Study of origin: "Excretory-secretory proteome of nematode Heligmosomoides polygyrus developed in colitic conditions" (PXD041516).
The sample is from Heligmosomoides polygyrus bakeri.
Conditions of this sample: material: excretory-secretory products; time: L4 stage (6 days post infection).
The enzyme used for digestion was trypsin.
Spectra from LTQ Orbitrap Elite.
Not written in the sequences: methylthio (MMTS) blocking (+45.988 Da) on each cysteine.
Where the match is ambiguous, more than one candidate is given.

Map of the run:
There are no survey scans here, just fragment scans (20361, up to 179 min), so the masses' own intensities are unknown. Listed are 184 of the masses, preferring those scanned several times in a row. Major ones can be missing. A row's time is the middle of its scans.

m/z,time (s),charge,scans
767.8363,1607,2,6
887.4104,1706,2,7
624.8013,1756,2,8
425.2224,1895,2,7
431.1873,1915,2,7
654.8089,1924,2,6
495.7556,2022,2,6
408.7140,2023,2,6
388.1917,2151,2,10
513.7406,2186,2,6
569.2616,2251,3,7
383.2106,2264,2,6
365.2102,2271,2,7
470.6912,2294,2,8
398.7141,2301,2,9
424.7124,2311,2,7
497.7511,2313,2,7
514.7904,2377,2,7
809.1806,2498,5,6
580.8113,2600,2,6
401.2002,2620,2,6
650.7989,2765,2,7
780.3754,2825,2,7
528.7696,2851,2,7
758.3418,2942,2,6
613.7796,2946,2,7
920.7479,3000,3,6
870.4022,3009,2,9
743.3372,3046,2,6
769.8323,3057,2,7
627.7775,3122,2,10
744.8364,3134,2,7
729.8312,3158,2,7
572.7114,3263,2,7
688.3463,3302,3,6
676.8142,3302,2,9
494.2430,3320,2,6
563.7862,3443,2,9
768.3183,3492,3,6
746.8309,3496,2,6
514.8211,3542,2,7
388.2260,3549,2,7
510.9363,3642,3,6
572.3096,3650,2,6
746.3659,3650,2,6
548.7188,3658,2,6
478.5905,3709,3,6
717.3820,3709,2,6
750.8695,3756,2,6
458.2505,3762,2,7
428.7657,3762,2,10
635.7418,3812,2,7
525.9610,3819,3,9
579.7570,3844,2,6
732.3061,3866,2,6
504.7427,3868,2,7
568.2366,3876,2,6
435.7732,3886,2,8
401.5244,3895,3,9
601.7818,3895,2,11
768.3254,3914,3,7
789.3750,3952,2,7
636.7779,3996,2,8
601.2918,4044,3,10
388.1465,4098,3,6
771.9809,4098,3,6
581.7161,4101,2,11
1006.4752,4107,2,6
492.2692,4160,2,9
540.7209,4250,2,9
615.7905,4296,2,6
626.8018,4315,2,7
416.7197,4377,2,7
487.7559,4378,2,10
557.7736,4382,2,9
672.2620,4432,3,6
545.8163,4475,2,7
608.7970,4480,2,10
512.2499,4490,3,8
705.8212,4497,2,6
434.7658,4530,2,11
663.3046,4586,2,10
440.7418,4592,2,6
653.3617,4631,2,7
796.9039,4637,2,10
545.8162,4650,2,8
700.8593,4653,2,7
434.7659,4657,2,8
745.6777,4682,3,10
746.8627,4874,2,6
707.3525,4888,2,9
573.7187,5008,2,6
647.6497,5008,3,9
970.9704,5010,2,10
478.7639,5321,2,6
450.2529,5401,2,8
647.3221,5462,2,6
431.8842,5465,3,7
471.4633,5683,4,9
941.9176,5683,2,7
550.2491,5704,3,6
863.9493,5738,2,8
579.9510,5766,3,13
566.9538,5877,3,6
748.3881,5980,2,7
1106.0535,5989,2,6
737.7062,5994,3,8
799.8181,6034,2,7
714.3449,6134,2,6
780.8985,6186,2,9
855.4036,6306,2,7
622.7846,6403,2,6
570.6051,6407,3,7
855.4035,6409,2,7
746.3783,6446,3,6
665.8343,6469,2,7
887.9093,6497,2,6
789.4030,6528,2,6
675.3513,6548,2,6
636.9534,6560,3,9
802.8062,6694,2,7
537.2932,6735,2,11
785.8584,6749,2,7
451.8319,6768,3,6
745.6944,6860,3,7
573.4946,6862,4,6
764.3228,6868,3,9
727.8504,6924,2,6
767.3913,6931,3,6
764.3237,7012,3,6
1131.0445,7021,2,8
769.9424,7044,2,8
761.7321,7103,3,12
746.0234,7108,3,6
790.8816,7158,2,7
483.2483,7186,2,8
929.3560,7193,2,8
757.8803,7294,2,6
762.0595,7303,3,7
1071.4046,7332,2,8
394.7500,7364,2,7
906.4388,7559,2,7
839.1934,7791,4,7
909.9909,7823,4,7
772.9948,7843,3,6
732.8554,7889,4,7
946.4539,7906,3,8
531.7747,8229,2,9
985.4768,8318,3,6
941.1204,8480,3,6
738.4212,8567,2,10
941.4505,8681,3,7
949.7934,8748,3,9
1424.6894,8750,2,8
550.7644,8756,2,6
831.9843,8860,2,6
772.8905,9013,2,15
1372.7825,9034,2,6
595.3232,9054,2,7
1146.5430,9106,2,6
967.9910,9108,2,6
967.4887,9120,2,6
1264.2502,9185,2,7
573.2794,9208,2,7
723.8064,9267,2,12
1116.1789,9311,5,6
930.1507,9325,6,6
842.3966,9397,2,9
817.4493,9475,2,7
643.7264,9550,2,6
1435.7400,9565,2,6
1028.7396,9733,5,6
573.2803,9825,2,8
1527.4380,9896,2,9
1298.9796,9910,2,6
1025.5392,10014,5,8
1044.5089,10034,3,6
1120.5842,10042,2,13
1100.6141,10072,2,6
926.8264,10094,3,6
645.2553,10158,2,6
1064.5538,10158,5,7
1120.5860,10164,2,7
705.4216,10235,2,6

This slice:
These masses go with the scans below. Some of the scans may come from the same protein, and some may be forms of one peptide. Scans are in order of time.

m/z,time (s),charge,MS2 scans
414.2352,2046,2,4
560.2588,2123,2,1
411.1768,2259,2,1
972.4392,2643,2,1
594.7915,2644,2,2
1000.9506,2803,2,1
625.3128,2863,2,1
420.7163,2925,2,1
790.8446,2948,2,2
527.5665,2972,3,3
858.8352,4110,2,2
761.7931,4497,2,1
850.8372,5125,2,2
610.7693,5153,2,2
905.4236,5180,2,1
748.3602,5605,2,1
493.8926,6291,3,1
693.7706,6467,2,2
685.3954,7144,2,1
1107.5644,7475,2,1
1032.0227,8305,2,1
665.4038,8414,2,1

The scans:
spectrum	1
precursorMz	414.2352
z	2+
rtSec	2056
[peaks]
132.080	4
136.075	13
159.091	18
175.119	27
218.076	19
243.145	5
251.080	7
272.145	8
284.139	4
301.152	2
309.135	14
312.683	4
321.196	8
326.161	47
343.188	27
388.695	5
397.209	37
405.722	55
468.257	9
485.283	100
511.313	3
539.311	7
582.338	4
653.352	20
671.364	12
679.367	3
Match: no reliable match

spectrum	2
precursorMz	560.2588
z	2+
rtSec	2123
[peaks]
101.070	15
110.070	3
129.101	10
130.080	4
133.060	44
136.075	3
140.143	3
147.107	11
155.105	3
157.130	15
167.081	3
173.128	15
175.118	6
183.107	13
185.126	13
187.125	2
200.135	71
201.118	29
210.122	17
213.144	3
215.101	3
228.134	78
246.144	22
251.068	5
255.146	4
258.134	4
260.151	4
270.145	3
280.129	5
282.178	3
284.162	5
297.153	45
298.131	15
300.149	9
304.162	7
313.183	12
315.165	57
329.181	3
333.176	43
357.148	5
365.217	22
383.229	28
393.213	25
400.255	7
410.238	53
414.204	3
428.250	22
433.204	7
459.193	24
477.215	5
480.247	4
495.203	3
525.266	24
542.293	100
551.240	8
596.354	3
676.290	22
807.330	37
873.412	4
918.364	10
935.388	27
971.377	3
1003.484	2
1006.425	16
Match: LAQMNEEER
Estimated confidence: 0.99
Source protein: EF-hand domain-containing protein (HPBE_LOCUS15079, A0A183G1K0)
Ion assignments: 175.118: y1 +R, 304.162: y2 +E, 433.204: y3 +E, 676.290: y5 +NE, 807.330: y6 +M, 935.388: y7 +Q, 1006.425: y8 +A, 185.126: b2 +LA, 313.183: b3 +Q, 918.364: y7-NH3, 459.193: y7-H2O^2, 495.203: y8-NH3^2, 101.070: Q immonium

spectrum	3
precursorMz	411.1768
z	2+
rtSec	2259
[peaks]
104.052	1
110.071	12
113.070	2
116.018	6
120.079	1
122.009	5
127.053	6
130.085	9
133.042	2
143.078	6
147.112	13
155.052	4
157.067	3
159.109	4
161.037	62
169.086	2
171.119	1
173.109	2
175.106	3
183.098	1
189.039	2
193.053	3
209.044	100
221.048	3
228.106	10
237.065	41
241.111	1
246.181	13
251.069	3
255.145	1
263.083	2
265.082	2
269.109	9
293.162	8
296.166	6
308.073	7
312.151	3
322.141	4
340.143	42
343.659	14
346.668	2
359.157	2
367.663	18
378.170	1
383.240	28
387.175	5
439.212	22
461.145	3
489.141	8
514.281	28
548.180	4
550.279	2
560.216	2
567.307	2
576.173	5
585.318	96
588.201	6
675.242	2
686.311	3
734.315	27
Match: SCAMHVK
Estimated confidence: 0.99
Source protein: ShKT domain-containing protein (HPBE_LOCUS3711, A0A183FC18)
Ion assignments: 147.112: y1 +K, 246.181: y2 +V, 383.240: y3 +H, 514.281: y4 +M, 585.318: y5 +A, 293.162: y5^2, 734.315: y6 +C, 367.663: y6^2, 308.073: b3 +SCA, 576.173: b5 +MH, 675.242: b6 +V, 130.085: y1-NH3, 209.044: a2, 548.180: a5, 241.111: int MH-CO, 269.109: int MH, 340.143: int AMH, 439.212: int AMHV, 489.141: int CAMH, 104.052: M immonium, 110.071: H immonium

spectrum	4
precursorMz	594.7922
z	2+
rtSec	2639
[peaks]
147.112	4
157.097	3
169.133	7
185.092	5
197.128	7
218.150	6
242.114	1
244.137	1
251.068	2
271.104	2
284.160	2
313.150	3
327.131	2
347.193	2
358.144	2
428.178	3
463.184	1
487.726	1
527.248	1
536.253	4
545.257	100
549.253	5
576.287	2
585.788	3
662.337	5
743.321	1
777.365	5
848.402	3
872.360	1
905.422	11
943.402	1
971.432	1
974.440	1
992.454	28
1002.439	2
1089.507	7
Match: VPSGADISDEAK
Estimated confidence: 0.99
Source protein: SCP domain-containing protein (HPBE_LOCUS8613, A0A3P7XQN6)
Ion assignments: 147.112: y1 +K, 218.150: y2 +A, 347.193: y3 +E, 549.253: y5 +SD, 662.337: y6 +I, 777.365: y7 +D, 848.402: y8 +A, 905.422: y9 +G, 992.454: y10 +S, 1089.507: y11 +P, 545.257: y11^2, 197.128: b2 +VP, 284.160: b3 +S, 527.248: b6 +GAD, 971.432: b10, 974.440: y10-H2O, 487.726: y10-H2O^2, 536.253: y11-H2O^2, 169.133: a2, 585.788: p-H2O^2, 157.097: int PS-CO, 185.092: int PS, 242.114: int PSG, 313.150: int PSGA, 428.178: int PSGAD

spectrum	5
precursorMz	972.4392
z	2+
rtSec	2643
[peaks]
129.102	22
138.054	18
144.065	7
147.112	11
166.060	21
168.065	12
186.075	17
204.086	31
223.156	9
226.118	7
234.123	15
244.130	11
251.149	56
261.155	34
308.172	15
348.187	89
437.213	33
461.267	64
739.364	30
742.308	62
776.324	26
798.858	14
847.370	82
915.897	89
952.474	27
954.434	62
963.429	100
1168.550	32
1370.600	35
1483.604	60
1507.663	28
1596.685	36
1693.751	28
Match: IHGEHSDSEGGVYDISNK
Estimated confidence: 0.99
Source protein: arginine kinase (HPBE_LOCUS20030, A0A183GCV2)
Ion assignments: 147.112: y1 +K, 261.155: y2 +N, 348.187: y3 +S, 461.267: y4 +I, 739.364: y6 +YD, 952.474: y9 +GGV, 1168.550: y11 +SE, 1370.600: y13 +SD, 1507.663: y14 +H, 1693.751: y16 +GE, 847.370: y16^2, 915.897: y17^2 +H, 251.149: b2 +IH, 308.172: b3 +G, 437.213: b4 +E, 776.324: b7 +HSD, 1483.604: b14, 742.308: b14^2, 1596.685: b15 +I, 798.858: b15^2, 129.102: y1-H2O, 244.130: y2-NH3, 223.156: a2, 963.429: p-H2O^2

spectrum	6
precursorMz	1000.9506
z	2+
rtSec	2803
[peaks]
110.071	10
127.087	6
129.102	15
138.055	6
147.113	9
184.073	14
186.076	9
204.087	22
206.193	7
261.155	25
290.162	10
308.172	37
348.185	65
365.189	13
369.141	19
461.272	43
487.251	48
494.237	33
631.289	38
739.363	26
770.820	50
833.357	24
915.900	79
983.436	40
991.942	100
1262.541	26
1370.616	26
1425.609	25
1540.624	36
Against scan 5, the neutral mass is about 57.02 Da heavier. Recurring here: that scan's y1, y2, y3, y4, y6, y13 and y17^2. Moved by the same mass: scan 5's b2 to 308.172 (b3 here), b3 to 365.189 (b4 here), b4 to 494.237 (b5 here), b7 to 833.357 (b8 here), b14 to 1540.624 (b15 here).
Match: GIHGEHSDSEGGVYDISNK
Estimated confidence: 0.99
Source protein: arginine kinase (HPBE_LOCUS20030, A0A183GCV2)
Ion assignments: 147.113: y1 +K, 261.155: y2 +N, 348.185: y3 +S, 461.272: y4 +I, 739.363: y6 +YD, 1370.616: y13, 915.900: y17^2, 308.172: b3 +GIH, 365.189: b4 +G, 494.237: b5 +E, 631.289: b6 +H, 833.357: b8 +SD, 1262.541: b13, 1425.609: b14 +Y, 1540.624: b15 +D, 770.820: b15^2, 129.102: y1-H2O, 290.162: b3-H2O, 991.942: p-H2O^2, 110.071: H immonium

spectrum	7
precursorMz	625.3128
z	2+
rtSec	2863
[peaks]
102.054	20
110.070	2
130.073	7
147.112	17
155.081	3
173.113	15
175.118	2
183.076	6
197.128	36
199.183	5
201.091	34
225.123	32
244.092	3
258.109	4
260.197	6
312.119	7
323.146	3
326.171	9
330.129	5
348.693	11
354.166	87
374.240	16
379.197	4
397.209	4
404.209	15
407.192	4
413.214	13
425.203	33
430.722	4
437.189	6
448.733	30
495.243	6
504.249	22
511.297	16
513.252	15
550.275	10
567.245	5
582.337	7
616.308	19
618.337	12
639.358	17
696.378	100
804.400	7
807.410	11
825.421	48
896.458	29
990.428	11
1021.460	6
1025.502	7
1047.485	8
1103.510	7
Match: (pyro)-QIEAEGGAHNIK
Estimated confidence: 0.99
Source protein: EF-hand domain-containing protein (HPBE_LOCUS15079, A0A183G1K0)
Ion assignments: 147.112: y1 +K, 260.197: y2 +I, 374.240: y3 +N, 511.297: y4 +H, 582.337: y5 +A, 639.358: y6 +G, 696.378: y7 +G, 348.693: y7^2, 825.421: y8 +E, 413.214: y8^2, 896.458: y9 +A, 448.733: y9^2, 1025.502: y10 +E, 513.252: y10^2, 225.123: b2 +(pyro)-QI, 354.166: b3 +E, 425.203: b4 +A, 990.428: b10, 1103.510: b11 +I, 807.410: y8-H2O, 404.209: y8-H2O^2, 504.249: y10-H2O^2, 407.192: b4-H2O, 197.128: a2, 326.171: a3, 397.209: a4, 616.308: p-H2O^2, 244.092: int EGG, 258.109: int AEG, 312.119: int EAE-H2O, 323.146: int AHN, 330.129: int EAE, 102.054: E immonium, 110.070: H immonium

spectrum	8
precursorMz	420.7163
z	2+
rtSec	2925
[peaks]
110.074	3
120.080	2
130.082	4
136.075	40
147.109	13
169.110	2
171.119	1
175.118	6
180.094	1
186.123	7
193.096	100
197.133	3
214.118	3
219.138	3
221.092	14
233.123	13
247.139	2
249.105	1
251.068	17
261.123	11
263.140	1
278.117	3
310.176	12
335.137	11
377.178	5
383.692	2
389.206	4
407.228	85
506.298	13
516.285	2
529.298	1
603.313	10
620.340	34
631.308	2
Match: GYNVPYK
Estimated confidence: 0.70
Source protein: Pept_C1 domain-containing protein (HPBE_LOCUS24091, A0A183GN22), if the peptide is right
Ion assignments: 310.176: y2 +YK, 407.228: y3 +P, 506.298: y4 +V, 620.340: y5 +N, 221.092: b2 +GY, 335.137: b3 +N, 603.313: y5-NH3, 383.692: y6-NH3^2, 193.096: a2, 186.123: int NV-CO, 214.118: int NV, 261.123: int PY, 136.075: Y immonium

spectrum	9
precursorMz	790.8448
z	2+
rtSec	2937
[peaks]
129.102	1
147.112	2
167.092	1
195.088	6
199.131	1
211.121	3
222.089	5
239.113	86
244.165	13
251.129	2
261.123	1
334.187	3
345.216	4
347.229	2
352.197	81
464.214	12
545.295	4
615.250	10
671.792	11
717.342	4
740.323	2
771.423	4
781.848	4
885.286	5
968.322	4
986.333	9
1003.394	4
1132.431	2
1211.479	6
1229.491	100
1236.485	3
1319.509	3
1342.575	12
Match: THIPECHGDAETPK
Estimated confidence: 0.99
Source protein: Pept_C1 domain-containing protein (HPBE_LOCUS24091, A0A183GN22)
Ion assignments: 147.112: y1 +K, 244.165: y2 +P, 345.216: y3 +T, 545.295: y5 +AE, 717.342: y7 +GD, 1003.394: y9 +CH, 1132.431: y10 +E, 1229.491: y11 +P, 615.250: y11^2, 1342.575: y12 +I, 671.792: y12^2, 740.323: y13^2 +H, 239.113: b2 +TH, 352.197: b3 +I, 1236.485: b11, 129.102: y1-H2O, 1211.479: y11-H2O, 334.187: b3-H2O, 1319.509: b12-H2O, 211.121: a2, 781.848: p-H2O^2, 167.092: int HG-CO, 195.088: int HG

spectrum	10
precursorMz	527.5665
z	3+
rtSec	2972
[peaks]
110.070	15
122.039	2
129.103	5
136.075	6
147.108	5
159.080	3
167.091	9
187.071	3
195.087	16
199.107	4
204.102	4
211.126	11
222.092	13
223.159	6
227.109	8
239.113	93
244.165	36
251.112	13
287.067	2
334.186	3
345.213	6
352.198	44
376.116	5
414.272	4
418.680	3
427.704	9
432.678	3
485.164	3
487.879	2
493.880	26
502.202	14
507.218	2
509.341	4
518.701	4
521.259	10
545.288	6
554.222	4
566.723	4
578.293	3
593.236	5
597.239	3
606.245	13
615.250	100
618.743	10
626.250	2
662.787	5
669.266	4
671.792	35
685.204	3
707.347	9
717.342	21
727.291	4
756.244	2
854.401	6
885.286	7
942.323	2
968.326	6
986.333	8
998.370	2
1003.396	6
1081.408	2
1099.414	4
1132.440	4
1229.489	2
Same neutral mass as scan 9, in a different charge state. Recurring here: that scan's y3, y5, y7, y9, y10, y11, y11^2 and y12^2.
Match: THIPECHGDAETPK
Estimated confidence: 0.99
Source protein: Pept_C1 domain-containing protein (HPBE_LOCUS24091, A0A183GN22)
Ion assignments: 244.165: y2 +PK, 345.213: y3 +T, 545.288: y5 +AE, 717.342: y7 +GD, 854.401: y8 +H, 427.704: y8^2, 1003.396: y9 +C, 502.202: y9^2, 1132.440: y10 +E, 566.723: y10^2, 1229.489: y11 +P, 615.250: y11^2, 671.792: y12^2 +I, 493.880: y13^3 +H, 239.113: b2 +TH, 352.198: b3 +I, 578.293: b5 +PE, 727.291: b6 +C, 432.678: b7^2 +H, 518.701: b9^2 +GD, 554.222: b10^2 +A, 618.743: b11^2 +E, 669.266: b12^2 +T, 129.103: y1-H2O, 606.245: y11-H2O^2, 662.787: y12-H2O^2, 334.186: b3-H2O, 167.091: int HG-CO, 187.071: int DA, 195.087: int HG, 199.107: int TP, 685.204: int PECHGD, 110.070: H immonium

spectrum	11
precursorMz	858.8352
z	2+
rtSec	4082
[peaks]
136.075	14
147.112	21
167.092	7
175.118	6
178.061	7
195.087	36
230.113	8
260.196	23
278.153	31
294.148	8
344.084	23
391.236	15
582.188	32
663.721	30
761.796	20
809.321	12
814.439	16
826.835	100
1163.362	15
Match: GHCHM(ox)ENYEYLMK
Estimated confidence: 0.95
Source protein: ShKT domain-containing protein (HPBE_LOCUS3711, A0A183FC18)
Ion assignments: 147.112: y1 +K, 278.153: y2 +M, 391.236: y3 +L, 761.796: y11^2, 195.087: b2 +GH, 344.084: b3 +C, 1163.362: b9, 582.188: b9^2, 663.721: b10^2 +Y, 167.092: a2, 826.835: p-CH4SO^2, 136.075: Y immonium

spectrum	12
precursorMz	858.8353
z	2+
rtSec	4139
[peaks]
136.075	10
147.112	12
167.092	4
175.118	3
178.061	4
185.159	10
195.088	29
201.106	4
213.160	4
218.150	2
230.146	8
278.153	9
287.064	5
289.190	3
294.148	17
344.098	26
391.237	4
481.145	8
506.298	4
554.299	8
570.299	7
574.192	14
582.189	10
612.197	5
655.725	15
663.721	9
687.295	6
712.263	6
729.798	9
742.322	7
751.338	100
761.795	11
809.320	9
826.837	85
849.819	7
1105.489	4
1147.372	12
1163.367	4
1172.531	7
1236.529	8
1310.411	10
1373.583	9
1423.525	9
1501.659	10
The same precursor as scan 11. A modification may sit on another residue here, which would move the fragments between the two sites. Shared peaks include that scan's b2, y1 and y11^2.
Match: GHCHMENYEYLM(ox)K
Estimated confidence: 0.98
Source protein: ShKT domain-containing protein (HPBE_LOCUS3711, A0A183FC18)
Ion assignments: 147.112: y1 +K, 294.148: y2 +M(ox), 570.299: y4 +YL, 1105.489: y8, 1236.529: y9 +M, 1373.583: y10 +H, 687.295: y10^2, 761.795: y11^2 +C, 195.088: b2 +GH, 481.145: b4 +CH, 1147.372: b9, 574.192: b9^2, 655.725: b10^2 +Y, 1423.525: b11 +L, 712.263: b11^2, 506.298: y4-CH4SO, 1172.531: y9-CH4SO, 729.798: y11-CH4SO^2, 167.092: a2, 826.837: p-CH4SO^2, 136.075: Y immonium

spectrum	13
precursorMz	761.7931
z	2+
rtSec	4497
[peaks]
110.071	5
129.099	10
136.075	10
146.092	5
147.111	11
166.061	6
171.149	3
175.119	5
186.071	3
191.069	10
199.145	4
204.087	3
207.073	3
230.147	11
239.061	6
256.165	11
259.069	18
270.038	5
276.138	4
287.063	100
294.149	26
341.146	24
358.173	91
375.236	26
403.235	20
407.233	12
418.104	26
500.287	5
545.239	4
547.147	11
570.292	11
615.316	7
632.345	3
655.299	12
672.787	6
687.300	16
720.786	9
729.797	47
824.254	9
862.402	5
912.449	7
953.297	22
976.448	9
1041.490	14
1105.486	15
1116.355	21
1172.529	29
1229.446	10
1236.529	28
Compared with scan 12, the neutral mass is about 194.08 Da lighter. The peaks in common include that scan's y1, y2, y4, y8, y9 and y10^2. Moved by the same mass: scan 12's b4 to 287.063 (b2 here), b9 to 953.297 (b7 here), b11 to 1229.446 (b9 here).
Match: CHMENYEYLM(ox)K
Estimated confidence: 0.99
Source protein: ShKT domain-containing protein (HPBE_LOCUS3711, A0A183FC18)
Ion assignments: 147.111: y1 +K, 294.149: y2 +M(ox), 407.233: y3 +L, 570.292: y4 +Y, 862.402: y6 +YE, 976.448: y7 +N, 1105.486: y8 +E, 1236.529: y9 +M, 687.300: y10^2 +H, 287.063: b2 +CH, 418.104: b3 +M, 547.147: b4 +E, 824.254: b6 +NY, 953.297: b7 +E, 1116.355: b8 +Y, 1229.446: b9 +L, 276.138: y2-H2O, 912.449: y7-CH4SO, 1041.490: y8-CH4SO, 1172.529: y9-CH4SO, 655.299: y10-CH4SO^2, 259.069: a2, 729.797: p-CH4SO^2, 110.071: H immonium, 136.075: Y immonium

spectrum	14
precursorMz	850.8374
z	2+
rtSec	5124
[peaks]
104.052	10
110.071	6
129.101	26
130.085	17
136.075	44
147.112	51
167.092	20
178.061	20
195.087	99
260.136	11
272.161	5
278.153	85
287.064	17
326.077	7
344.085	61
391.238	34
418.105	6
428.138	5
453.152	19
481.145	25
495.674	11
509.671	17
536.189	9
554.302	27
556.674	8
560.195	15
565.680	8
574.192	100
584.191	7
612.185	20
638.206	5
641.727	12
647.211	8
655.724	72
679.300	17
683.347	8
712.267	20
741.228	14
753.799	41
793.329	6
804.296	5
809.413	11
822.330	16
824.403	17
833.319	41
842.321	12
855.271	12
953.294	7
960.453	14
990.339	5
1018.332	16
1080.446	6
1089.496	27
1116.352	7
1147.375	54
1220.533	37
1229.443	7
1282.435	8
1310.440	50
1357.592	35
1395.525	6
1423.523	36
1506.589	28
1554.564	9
Relative to scan 11, the neutral mass is about 16.00 Da lighter. Recurring here: scan 11's b2, b3, y1, y2 and y3. Moved by the same mass, divided by the ion's charge: that scan's b9 to 1147.375, b9^2 to 574.192, b10^2 to 655.724, y11^2 to 753.799.
Match: GHCHMENYEYLMK
Estimated confidence: 0.99
Source protein: ShKT domain-containing protein (HPBE_LOCUS3711, A0A183FC18)
Ion assignments: 147.112: y1 +K, 278.153: y2 +M, 391.238: y3 +L, 554.302: y4 +Y, 683.347: y5 +E, 960.453: y7 +NY, 1089.496: y8 +E, 1220.533: y9 +M, 1357.592: y10 +H, 679.300: y10^2, 1506.589: y11 +C, 753.799: y11^2, 822.330: y12^2 +H, 195.087: b2 +GH, 344.085: b3 +C, 481.145: b4 +H, 612.185: b5 +M, 741.228: b6 +E, 855.271: b7 +N, 428.138: b7^2, 1018.332: b8 +Y, 509.671: b8^2, 1147.375: b9 +E, 574.192: b9^2, 1310.440: b10 +Y, 655.724: b10^2, 1423.523: b11 +L, 712.267: b11^2, 1554.564: b12 +M, 129.101: y1-H2O, 130.085: y1-NH3, 326.077: b3-H2O, 565.680: b9-NH3^2, 647.211: b10-NH3^2, 167.092: a2, 453.152: a4, 584.191: a5, 990.339: a8, 1395.525: a11, 842.321: p-NH3^2, 287.064: int HC, 418.105: int CHM, 104.052: M immonium, 110.071: H immonium, 136.075: Y immonium

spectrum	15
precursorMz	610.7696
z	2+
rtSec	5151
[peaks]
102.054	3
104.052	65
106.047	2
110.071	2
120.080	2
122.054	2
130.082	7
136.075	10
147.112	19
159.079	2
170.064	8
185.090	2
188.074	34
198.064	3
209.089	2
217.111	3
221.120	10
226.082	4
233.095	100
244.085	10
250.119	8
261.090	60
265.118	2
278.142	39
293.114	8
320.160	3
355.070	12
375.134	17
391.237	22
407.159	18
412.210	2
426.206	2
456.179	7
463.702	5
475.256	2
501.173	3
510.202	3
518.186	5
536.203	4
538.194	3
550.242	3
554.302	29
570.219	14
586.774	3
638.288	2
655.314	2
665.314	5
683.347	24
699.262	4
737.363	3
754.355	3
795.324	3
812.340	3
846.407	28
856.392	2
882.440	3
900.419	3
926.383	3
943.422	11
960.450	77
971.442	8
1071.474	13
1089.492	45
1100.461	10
Against scan 14, this peptide measures about 480.14 Da lighter. Shared peaks include that scan's y1, y3, y4, y5, y7 and y8. Moved by the same mass: that scan's b6 to 261.090 (b2 here), b7 to 375.134 (b3 here), b8 to 538.194 (b4 here).
Match: MENYEYLMK
Estimated confidence: 0.99
Source protein: ShKT domain-containing protein (HPBE_LOCUS3711, A0A183FC18)
Ion assignments: 147.112: y1 +K, 391.237: y3 +LM, 554.302: y4 +Y, 683.347: y5 +E, 846.407: y6 +Y, 960.450: y7 +N, 1089.492: y8 +E, 261.090: b2 +ME, 375.134: b3 +N, 538.194: b4 +Y, 943.422: y7-NH3, 1071.474: y8-H2O, 233.095: a2, 510.202: a4, 265.118: int YE-CO, 293.114: int YE, 407.159: int ENY, 456.179: int YEY, 536.203: int ENYE, 570.219: int NYEY, 102.054: E immonium, 104.052: M immonium, 136.075: Y immonium

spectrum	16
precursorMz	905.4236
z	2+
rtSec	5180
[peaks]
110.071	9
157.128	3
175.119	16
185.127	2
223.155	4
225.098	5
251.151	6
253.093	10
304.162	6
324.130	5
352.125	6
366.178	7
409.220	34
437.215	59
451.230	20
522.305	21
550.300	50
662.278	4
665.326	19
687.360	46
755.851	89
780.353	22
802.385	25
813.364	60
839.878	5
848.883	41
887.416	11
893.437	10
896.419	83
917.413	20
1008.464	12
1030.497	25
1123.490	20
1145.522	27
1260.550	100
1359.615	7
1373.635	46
Match: IADHIDDLDDHVFER
Estimated confidence: 0.99
Source protein: EF-hand domain-containing protein (HPBE_LOCUS15079, A0A183G1K0)
Ion assignments: 175.119: y1 +R, 304.162: y2 +E, 451.230: y3 +F, 687.360: y5 +HV, 802.385: y6 +D, 917.413: y7 +D, 1030.497: y8 +L, 1145.522: y9 +D, 1373.635: y11 +ID, 755.851: y12^2 +H, 813.364: y13^2 +D, 848.883: y14^2 +A, 185.127: b2 +IA, 437.215: b4 +DH, 550.300: b5 +I, 665.326: b6 +D, 780.353: b7 +D, 893.437: b8 +L, 1008.464: b9 +D, 1123.490: b10 +D, 1260.550: b11 +H, 1359.615: b12 +V, 839.878: y14-H2O^2, 409.220: a4, 522.305: a5, 896.419: p-H2O^2, 223.155: int HI-CO, 225.098: int DH-CO, 251.151: int HI, 253.093: int DH, 324.130: int ADH, 366.178: int DHI, 110.071: H immonium

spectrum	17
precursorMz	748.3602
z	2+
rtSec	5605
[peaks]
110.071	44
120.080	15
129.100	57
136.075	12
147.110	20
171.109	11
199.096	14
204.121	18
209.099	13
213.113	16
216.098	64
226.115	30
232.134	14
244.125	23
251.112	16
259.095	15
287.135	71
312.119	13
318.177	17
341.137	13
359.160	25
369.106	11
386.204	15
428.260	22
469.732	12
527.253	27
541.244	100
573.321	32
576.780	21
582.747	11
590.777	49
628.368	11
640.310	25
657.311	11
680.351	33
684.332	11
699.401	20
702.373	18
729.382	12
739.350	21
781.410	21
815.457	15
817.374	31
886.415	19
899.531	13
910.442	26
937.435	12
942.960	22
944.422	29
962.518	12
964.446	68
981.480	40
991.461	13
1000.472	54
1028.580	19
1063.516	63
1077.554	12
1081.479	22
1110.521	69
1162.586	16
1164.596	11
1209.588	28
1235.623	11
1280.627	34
Match: SQAVEAETPFGFGR
Estimated confidence: 0.99
Source protein: EH domain-containing protein 1-like (HPBE_LOCUS21606, A0A3P8CZD7)
Ion assignments: 680.351: y6, 910.442: y8 +ET, 981.480: y9 +A, 1110.521: y10 +E, 1209.588: y11 +V, 1280.627: y12 +A, 216.098: b2 +SQ, 287.135: b3 +A, 386.204: b4 +V, 964.446: y9-NH3, 739.350: p-H2O^2, 120.080: F immonium

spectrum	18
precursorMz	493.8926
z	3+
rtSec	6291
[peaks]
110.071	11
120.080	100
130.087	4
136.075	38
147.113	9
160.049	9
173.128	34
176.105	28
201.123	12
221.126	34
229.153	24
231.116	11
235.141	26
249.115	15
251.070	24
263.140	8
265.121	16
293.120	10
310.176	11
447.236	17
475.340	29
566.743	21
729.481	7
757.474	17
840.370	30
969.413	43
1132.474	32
Match: FTVYEDFMHYK
Estimated confidence: 0.99
Source protein: Pept_C1 domain-containing protein (HPBE_LOCUS24091, A0A183GN22)
Ion assignments: 147.113: y1 +K, 310.176: y2 +Y, 447.236: y3 +H, 840.370: y6 +DFM, 969.413: y7 +E, 1132.474: y8 +Y, 566.743: y8^2, 130.087: y1-NH3, 231.116: b2-H2O, 221.126: a2, 173.128: int TV-CO, 201.123: int TV, 263.140: int VY, 110.071: H immonium, 120.080: F immonium, 136.075: Y immonium

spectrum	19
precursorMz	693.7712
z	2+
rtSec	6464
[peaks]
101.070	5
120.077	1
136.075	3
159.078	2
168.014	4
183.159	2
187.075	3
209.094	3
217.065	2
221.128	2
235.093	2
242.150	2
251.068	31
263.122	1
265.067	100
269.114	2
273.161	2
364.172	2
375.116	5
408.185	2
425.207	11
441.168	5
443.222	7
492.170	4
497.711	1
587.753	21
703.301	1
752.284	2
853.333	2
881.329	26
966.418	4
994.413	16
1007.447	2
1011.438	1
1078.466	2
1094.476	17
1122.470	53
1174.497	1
Match: DACRPYEIQPC
Estimated confidence: 0.99
Source protein: Pept_C1 domain-containing protein (HPBE_LOCUS24091, A0A183GN22)
Ion assignments: 168.014: y1 +C, 265.067: y2 +P, 492.170: b4, 752.284: b6 +PY, 881.329: b7 +E, 441.168: b7^2, 994.413: b8 +I, 497.711: b8^2, 1122.470: b9 +Q, 375.116: y3-H2O, 159.078: a2, 853.333: a7, 966.418: a8, 1094.476: a9, 242.150: int IQ, 101.070: Q immonium, 136.075: Y immonium

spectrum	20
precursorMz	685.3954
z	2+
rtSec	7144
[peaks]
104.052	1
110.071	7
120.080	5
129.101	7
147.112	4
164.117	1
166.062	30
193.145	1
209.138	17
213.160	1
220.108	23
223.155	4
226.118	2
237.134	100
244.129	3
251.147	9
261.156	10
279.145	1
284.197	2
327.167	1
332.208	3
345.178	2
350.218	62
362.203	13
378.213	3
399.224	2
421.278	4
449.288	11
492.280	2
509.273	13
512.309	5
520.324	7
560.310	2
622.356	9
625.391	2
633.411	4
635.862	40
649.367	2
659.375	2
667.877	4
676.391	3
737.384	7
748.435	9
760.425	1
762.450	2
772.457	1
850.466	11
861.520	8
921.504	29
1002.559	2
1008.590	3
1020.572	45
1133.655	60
Match: VHLVALDIFTNK
Estimated confidence: 0.99
Source protein: Eukaryotic translation initiation factor 5A (HPBE_LOCUS11751, A0A183FUA7)
Ion assignments: 147.112: y1 +K, 261.156: y2 +N, 362.203: y3 +T, 509.273: y4 +F, 622.356: y5 +I, 737.384: y6 +D, 850.466: y7 +L, 921.504: y8 +A, 1020.572: y9 +V, 1133.655: y10 +L, 635.862: y11^2 +H, 237.134: b2 +VH, 350.218: b3 +L, 449.288: b4 +V, 520.324: b5 +A, 633.411: b6 +L, 748.435: b7 +D, 861.520: b8 +I, 1008.590: b9 +F, 129.101: y1-H2O, 244.129: y2-NH3, 345.178: y3-NH3, 1002.559: y9-H2O, 332.208: b3-H2O, 209.138: a2, 676.391: p-H2O^2, 213.160: int LV, 284.197: int LVA, 399.224: int VALD, 110.071: H immonium, 120.080: F immonium

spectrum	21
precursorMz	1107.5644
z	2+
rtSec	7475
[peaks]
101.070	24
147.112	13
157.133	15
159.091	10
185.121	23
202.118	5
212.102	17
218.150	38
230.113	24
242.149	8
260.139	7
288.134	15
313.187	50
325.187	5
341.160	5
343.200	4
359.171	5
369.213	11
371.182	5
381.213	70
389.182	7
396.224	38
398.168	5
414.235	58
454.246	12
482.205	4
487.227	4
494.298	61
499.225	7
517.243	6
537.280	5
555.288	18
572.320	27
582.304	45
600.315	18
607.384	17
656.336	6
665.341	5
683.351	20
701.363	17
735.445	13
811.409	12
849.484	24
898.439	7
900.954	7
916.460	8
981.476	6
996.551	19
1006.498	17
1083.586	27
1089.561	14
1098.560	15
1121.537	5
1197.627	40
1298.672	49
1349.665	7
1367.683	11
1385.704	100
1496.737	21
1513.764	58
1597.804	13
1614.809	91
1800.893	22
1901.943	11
Match: ALQTWTQSTNSFNQILYAK
Estimated confidence: 0.99
Source protein: SCP domain-containing protein (HPBE_LOCUS8613, A0A3P7XQN6)
Ion assignments: 147.112: y1 +K, 218.150: y2 +A, 381.213: y3 +Y, 494.298: y4 +L, 607.384: y5 +I, 735.445: y6 +Q, 849.484: y7 +N, 996.551: y8 +F, 1083.586: y9 +S, 1197.627: y10 +N, 1298.672: y11 +T, 1385.704: y12 +S, 1513.764: y13 +Q, 1614.809: y14 +T, 1800.893: y15 +W, 900.954: y15^2, 1901.943: y16 +T, 313.187: b3 +ALQ, 414.235: b4 +T, 600.315: b5 +W, 701.363: b6 +T, 916.460: b8 +QS, 1496.737: y13-NH3, 1006.498: y17-H2O^2, 396.224: b4-H2O, 582.304: b5-H2O, 683.351: b6-H2O, 811.409: b7-H2O, 898.439: b8-H2O, 157.133: a2, 572.320: a5, 1098.560: p-H2O^2, 202.118: int QT-CO, 212.102: int QT-H2O, 230.113: int QT, 242.149: int LQ, 260.139: int TW-CO, 288.134: int TW, 325.187: int LQT-H2O, 343.200: int LQT, 389.182: int TWT, 517.243: int QTWT, 101.070: Q immonium, 159.091: W immonium

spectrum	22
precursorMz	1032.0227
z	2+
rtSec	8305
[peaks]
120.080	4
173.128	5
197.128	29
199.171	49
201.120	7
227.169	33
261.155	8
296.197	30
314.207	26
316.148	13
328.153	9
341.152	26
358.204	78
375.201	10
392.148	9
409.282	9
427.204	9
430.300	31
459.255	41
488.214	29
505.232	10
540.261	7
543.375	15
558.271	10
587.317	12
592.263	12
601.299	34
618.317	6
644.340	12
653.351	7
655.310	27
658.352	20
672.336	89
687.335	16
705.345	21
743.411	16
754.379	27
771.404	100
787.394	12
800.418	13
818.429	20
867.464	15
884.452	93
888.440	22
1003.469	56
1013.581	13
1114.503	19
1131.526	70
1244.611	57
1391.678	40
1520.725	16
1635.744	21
Match: LISLDEFLQDTEAQTPNK as its M+1 isotope
Estimated confidence: 0.99
Source protein: EF-hand domain-containing protein (HPBE_LOCUS15079, A0A183G1K0)
Ion assignments: 261.155: y2 +NK, 358.204: y3 +P, 459.255: y4 +T, 587.317: y5 +Q, 658.352: y6 +A, 787.394: y7 +E, 888.440: y8 +T, 1003.469: y9 +D, 1131.526: y10 +Q, 1244.611: y11 +L, 1391.678: y12 +F, 1520.725: y13 +E, 1635.744: y14 +D, 314.207: b3 +LIS, 818.429: b7, 1114.503: y10-NH3, 687.335: y12-H2O^2, 296.197: b3-H2O, 409.282: b4-H2O, 653.351: b6-H2O, 800.418: b7-H2O, 316.148: int SLD, 392.148: int DEF, 505.232: int LDEF, 120.080: F immonium

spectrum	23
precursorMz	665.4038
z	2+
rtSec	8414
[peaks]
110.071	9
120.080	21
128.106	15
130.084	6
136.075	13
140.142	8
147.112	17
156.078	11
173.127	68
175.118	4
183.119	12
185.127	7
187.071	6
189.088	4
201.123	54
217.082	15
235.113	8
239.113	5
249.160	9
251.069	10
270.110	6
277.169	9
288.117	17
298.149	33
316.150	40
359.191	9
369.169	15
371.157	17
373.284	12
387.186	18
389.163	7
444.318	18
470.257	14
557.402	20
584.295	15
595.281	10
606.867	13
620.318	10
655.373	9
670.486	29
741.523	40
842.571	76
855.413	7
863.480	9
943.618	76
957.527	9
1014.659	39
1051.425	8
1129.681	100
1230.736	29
Match: VTDATTAILALIK
Estimated confidence: 0.99
Source protein: GPI-anchored protein pfl2 (HPBE_LOCUS12716, A0A183FWB9)
Ion assignments: 147.112: y1 +K, 373.284: y3 +LI, 444.318: y4 +A, 557.402: y5 +L, 670.486: y6 +I, 741.523: y7 +A, 842.571: y8 +T, 943.618: y9 +T, 1014.659: y10 +A, 1129.681: y11 +D, 1230.736: y12 +T, 201.123: b2 +VT, 316.150: b3 +D, 387.186: b4 +A, 957.527: b10, 130.084: y1-NH3, 606.867: y12-H2O^2, 173.127: a2, 359.191: a4, 185.127: int AI, 187.071: int DA, 189.088: int TD-CO, 217.082: int TD, 270.110: int TDA-H2O, 288.117: int TDA, 389.163: int TDAT

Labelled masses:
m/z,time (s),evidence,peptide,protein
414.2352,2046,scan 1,no label,-
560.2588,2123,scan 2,LAQMNEEER,EF-hand domain-containing protein (A0A183G1K0)
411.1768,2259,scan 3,SCAMHVK,ShKT domain-containing protein (A0A183FC18)
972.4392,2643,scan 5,IHGEHSDSEGGVYDISNK,arginine kinase (A0A183GCV2)
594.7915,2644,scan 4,VPSGADISDEAK,SCP domain-containing protein (A0A3P7XQN6)
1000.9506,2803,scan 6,GIHGEHSDSEGGVYDISNK,arginine kinase (A0A183GCV2)
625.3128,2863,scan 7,(pyro)-QIEAEGGAHNIK,EF-hand domain-containing protein (A0A183G1K0)
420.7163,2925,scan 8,GYNVPYK (uncertain),"Pept_C1 domain-containing protein (A0A183GN22), if the peptide is right"
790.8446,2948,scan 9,THIPECHGDAETPK,Pept_C1 domain-containing protein (A0A183GN22)
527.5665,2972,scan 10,THIPECHGDAETPK,Pept_C1 domain-containing protein (A0A183GN22)
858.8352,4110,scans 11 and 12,GHCHMENYEYLM(ox)K,ShKT domain-containing protein (A0A183FC18)
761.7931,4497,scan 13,CHMENYEYLM(ox)K,ShKT domain-containing protein (A0A183FC18)
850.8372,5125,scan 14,GHCHMENYEYLMK,ShKT domain-containing protein (A0A183FC18)
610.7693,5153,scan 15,MENYEYLMK,ShKT domain-containing protein (A0A183FC18)
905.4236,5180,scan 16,IADHIDDLDDHVFER,EF-hand domain-containing protein (A0A183G1K0)
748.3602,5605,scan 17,SQAVEAETPFGFGR,EH domain-containing protein 1-like (A0A3P8CZD7)
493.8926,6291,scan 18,FTVYEDFMHYK,Pept_C1 domain-containing protein (A0A183GN22)
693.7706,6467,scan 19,DACRPYEIQPC,Pept_C1 domain-containing protein (A0A183GN22)
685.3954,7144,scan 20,VHLVALDIFTNK,Eukaryotic translation initiation factor 5A (A0A183FUA7)
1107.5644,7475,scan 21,ALQTWTQSTNSFNQILYAK,SCP domain-containing protein (A0A3P7XQN6)
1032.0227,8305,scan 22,LISLDEFLQDTEAQTPNK as its M+1 isotope,EF-hand domain-containing protein (A0A183G1K0)
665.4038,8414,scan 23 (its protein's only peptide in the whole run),VTDATTAILALIK,GPI-anchored protein pfl2 (A0A183FWB9) (rests on one peptide)

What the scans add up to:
- Scans 2, 7, 16 and 22: 4 peptides of EF-hand domain-containing protein (HPBE_LOCUS15079, A0A183G1K0). These scans cover residues 40-54, 73-84, 139-147 and 259-276 of its 311 residues.
- Scans 3, 11, 12, 13, 14 and 15: 4 peptides of ShKT domain-containing protein (HPBE_LOCUS3711, A0A183FC18). These scans cover residues 32-38 and 40-52 of its 66 residues.
- Scans 4 and 21: 2 peptides of SCP domain-containing protein (HPBE_LOCUS8613, A0A3P7XQN6). These scans cover residues 83-94 and 96-114 of its 213 residues.
- Scans 5 and 6: 2 peptides of arginine kinase (HPBE_LOCUS20030, A0A183GCV2). These scans cover residues 342-360 of its 388 residues.
- Scans 9, 10, 18 and 19: 3 peptides of Pept_C1 domain-containing protein (HPBE_LOCUS24091, A0A183GN22). These scans cover residues 229-239, 246-259 and 312-322 of its 328 residues. Scan 8 may belong here too.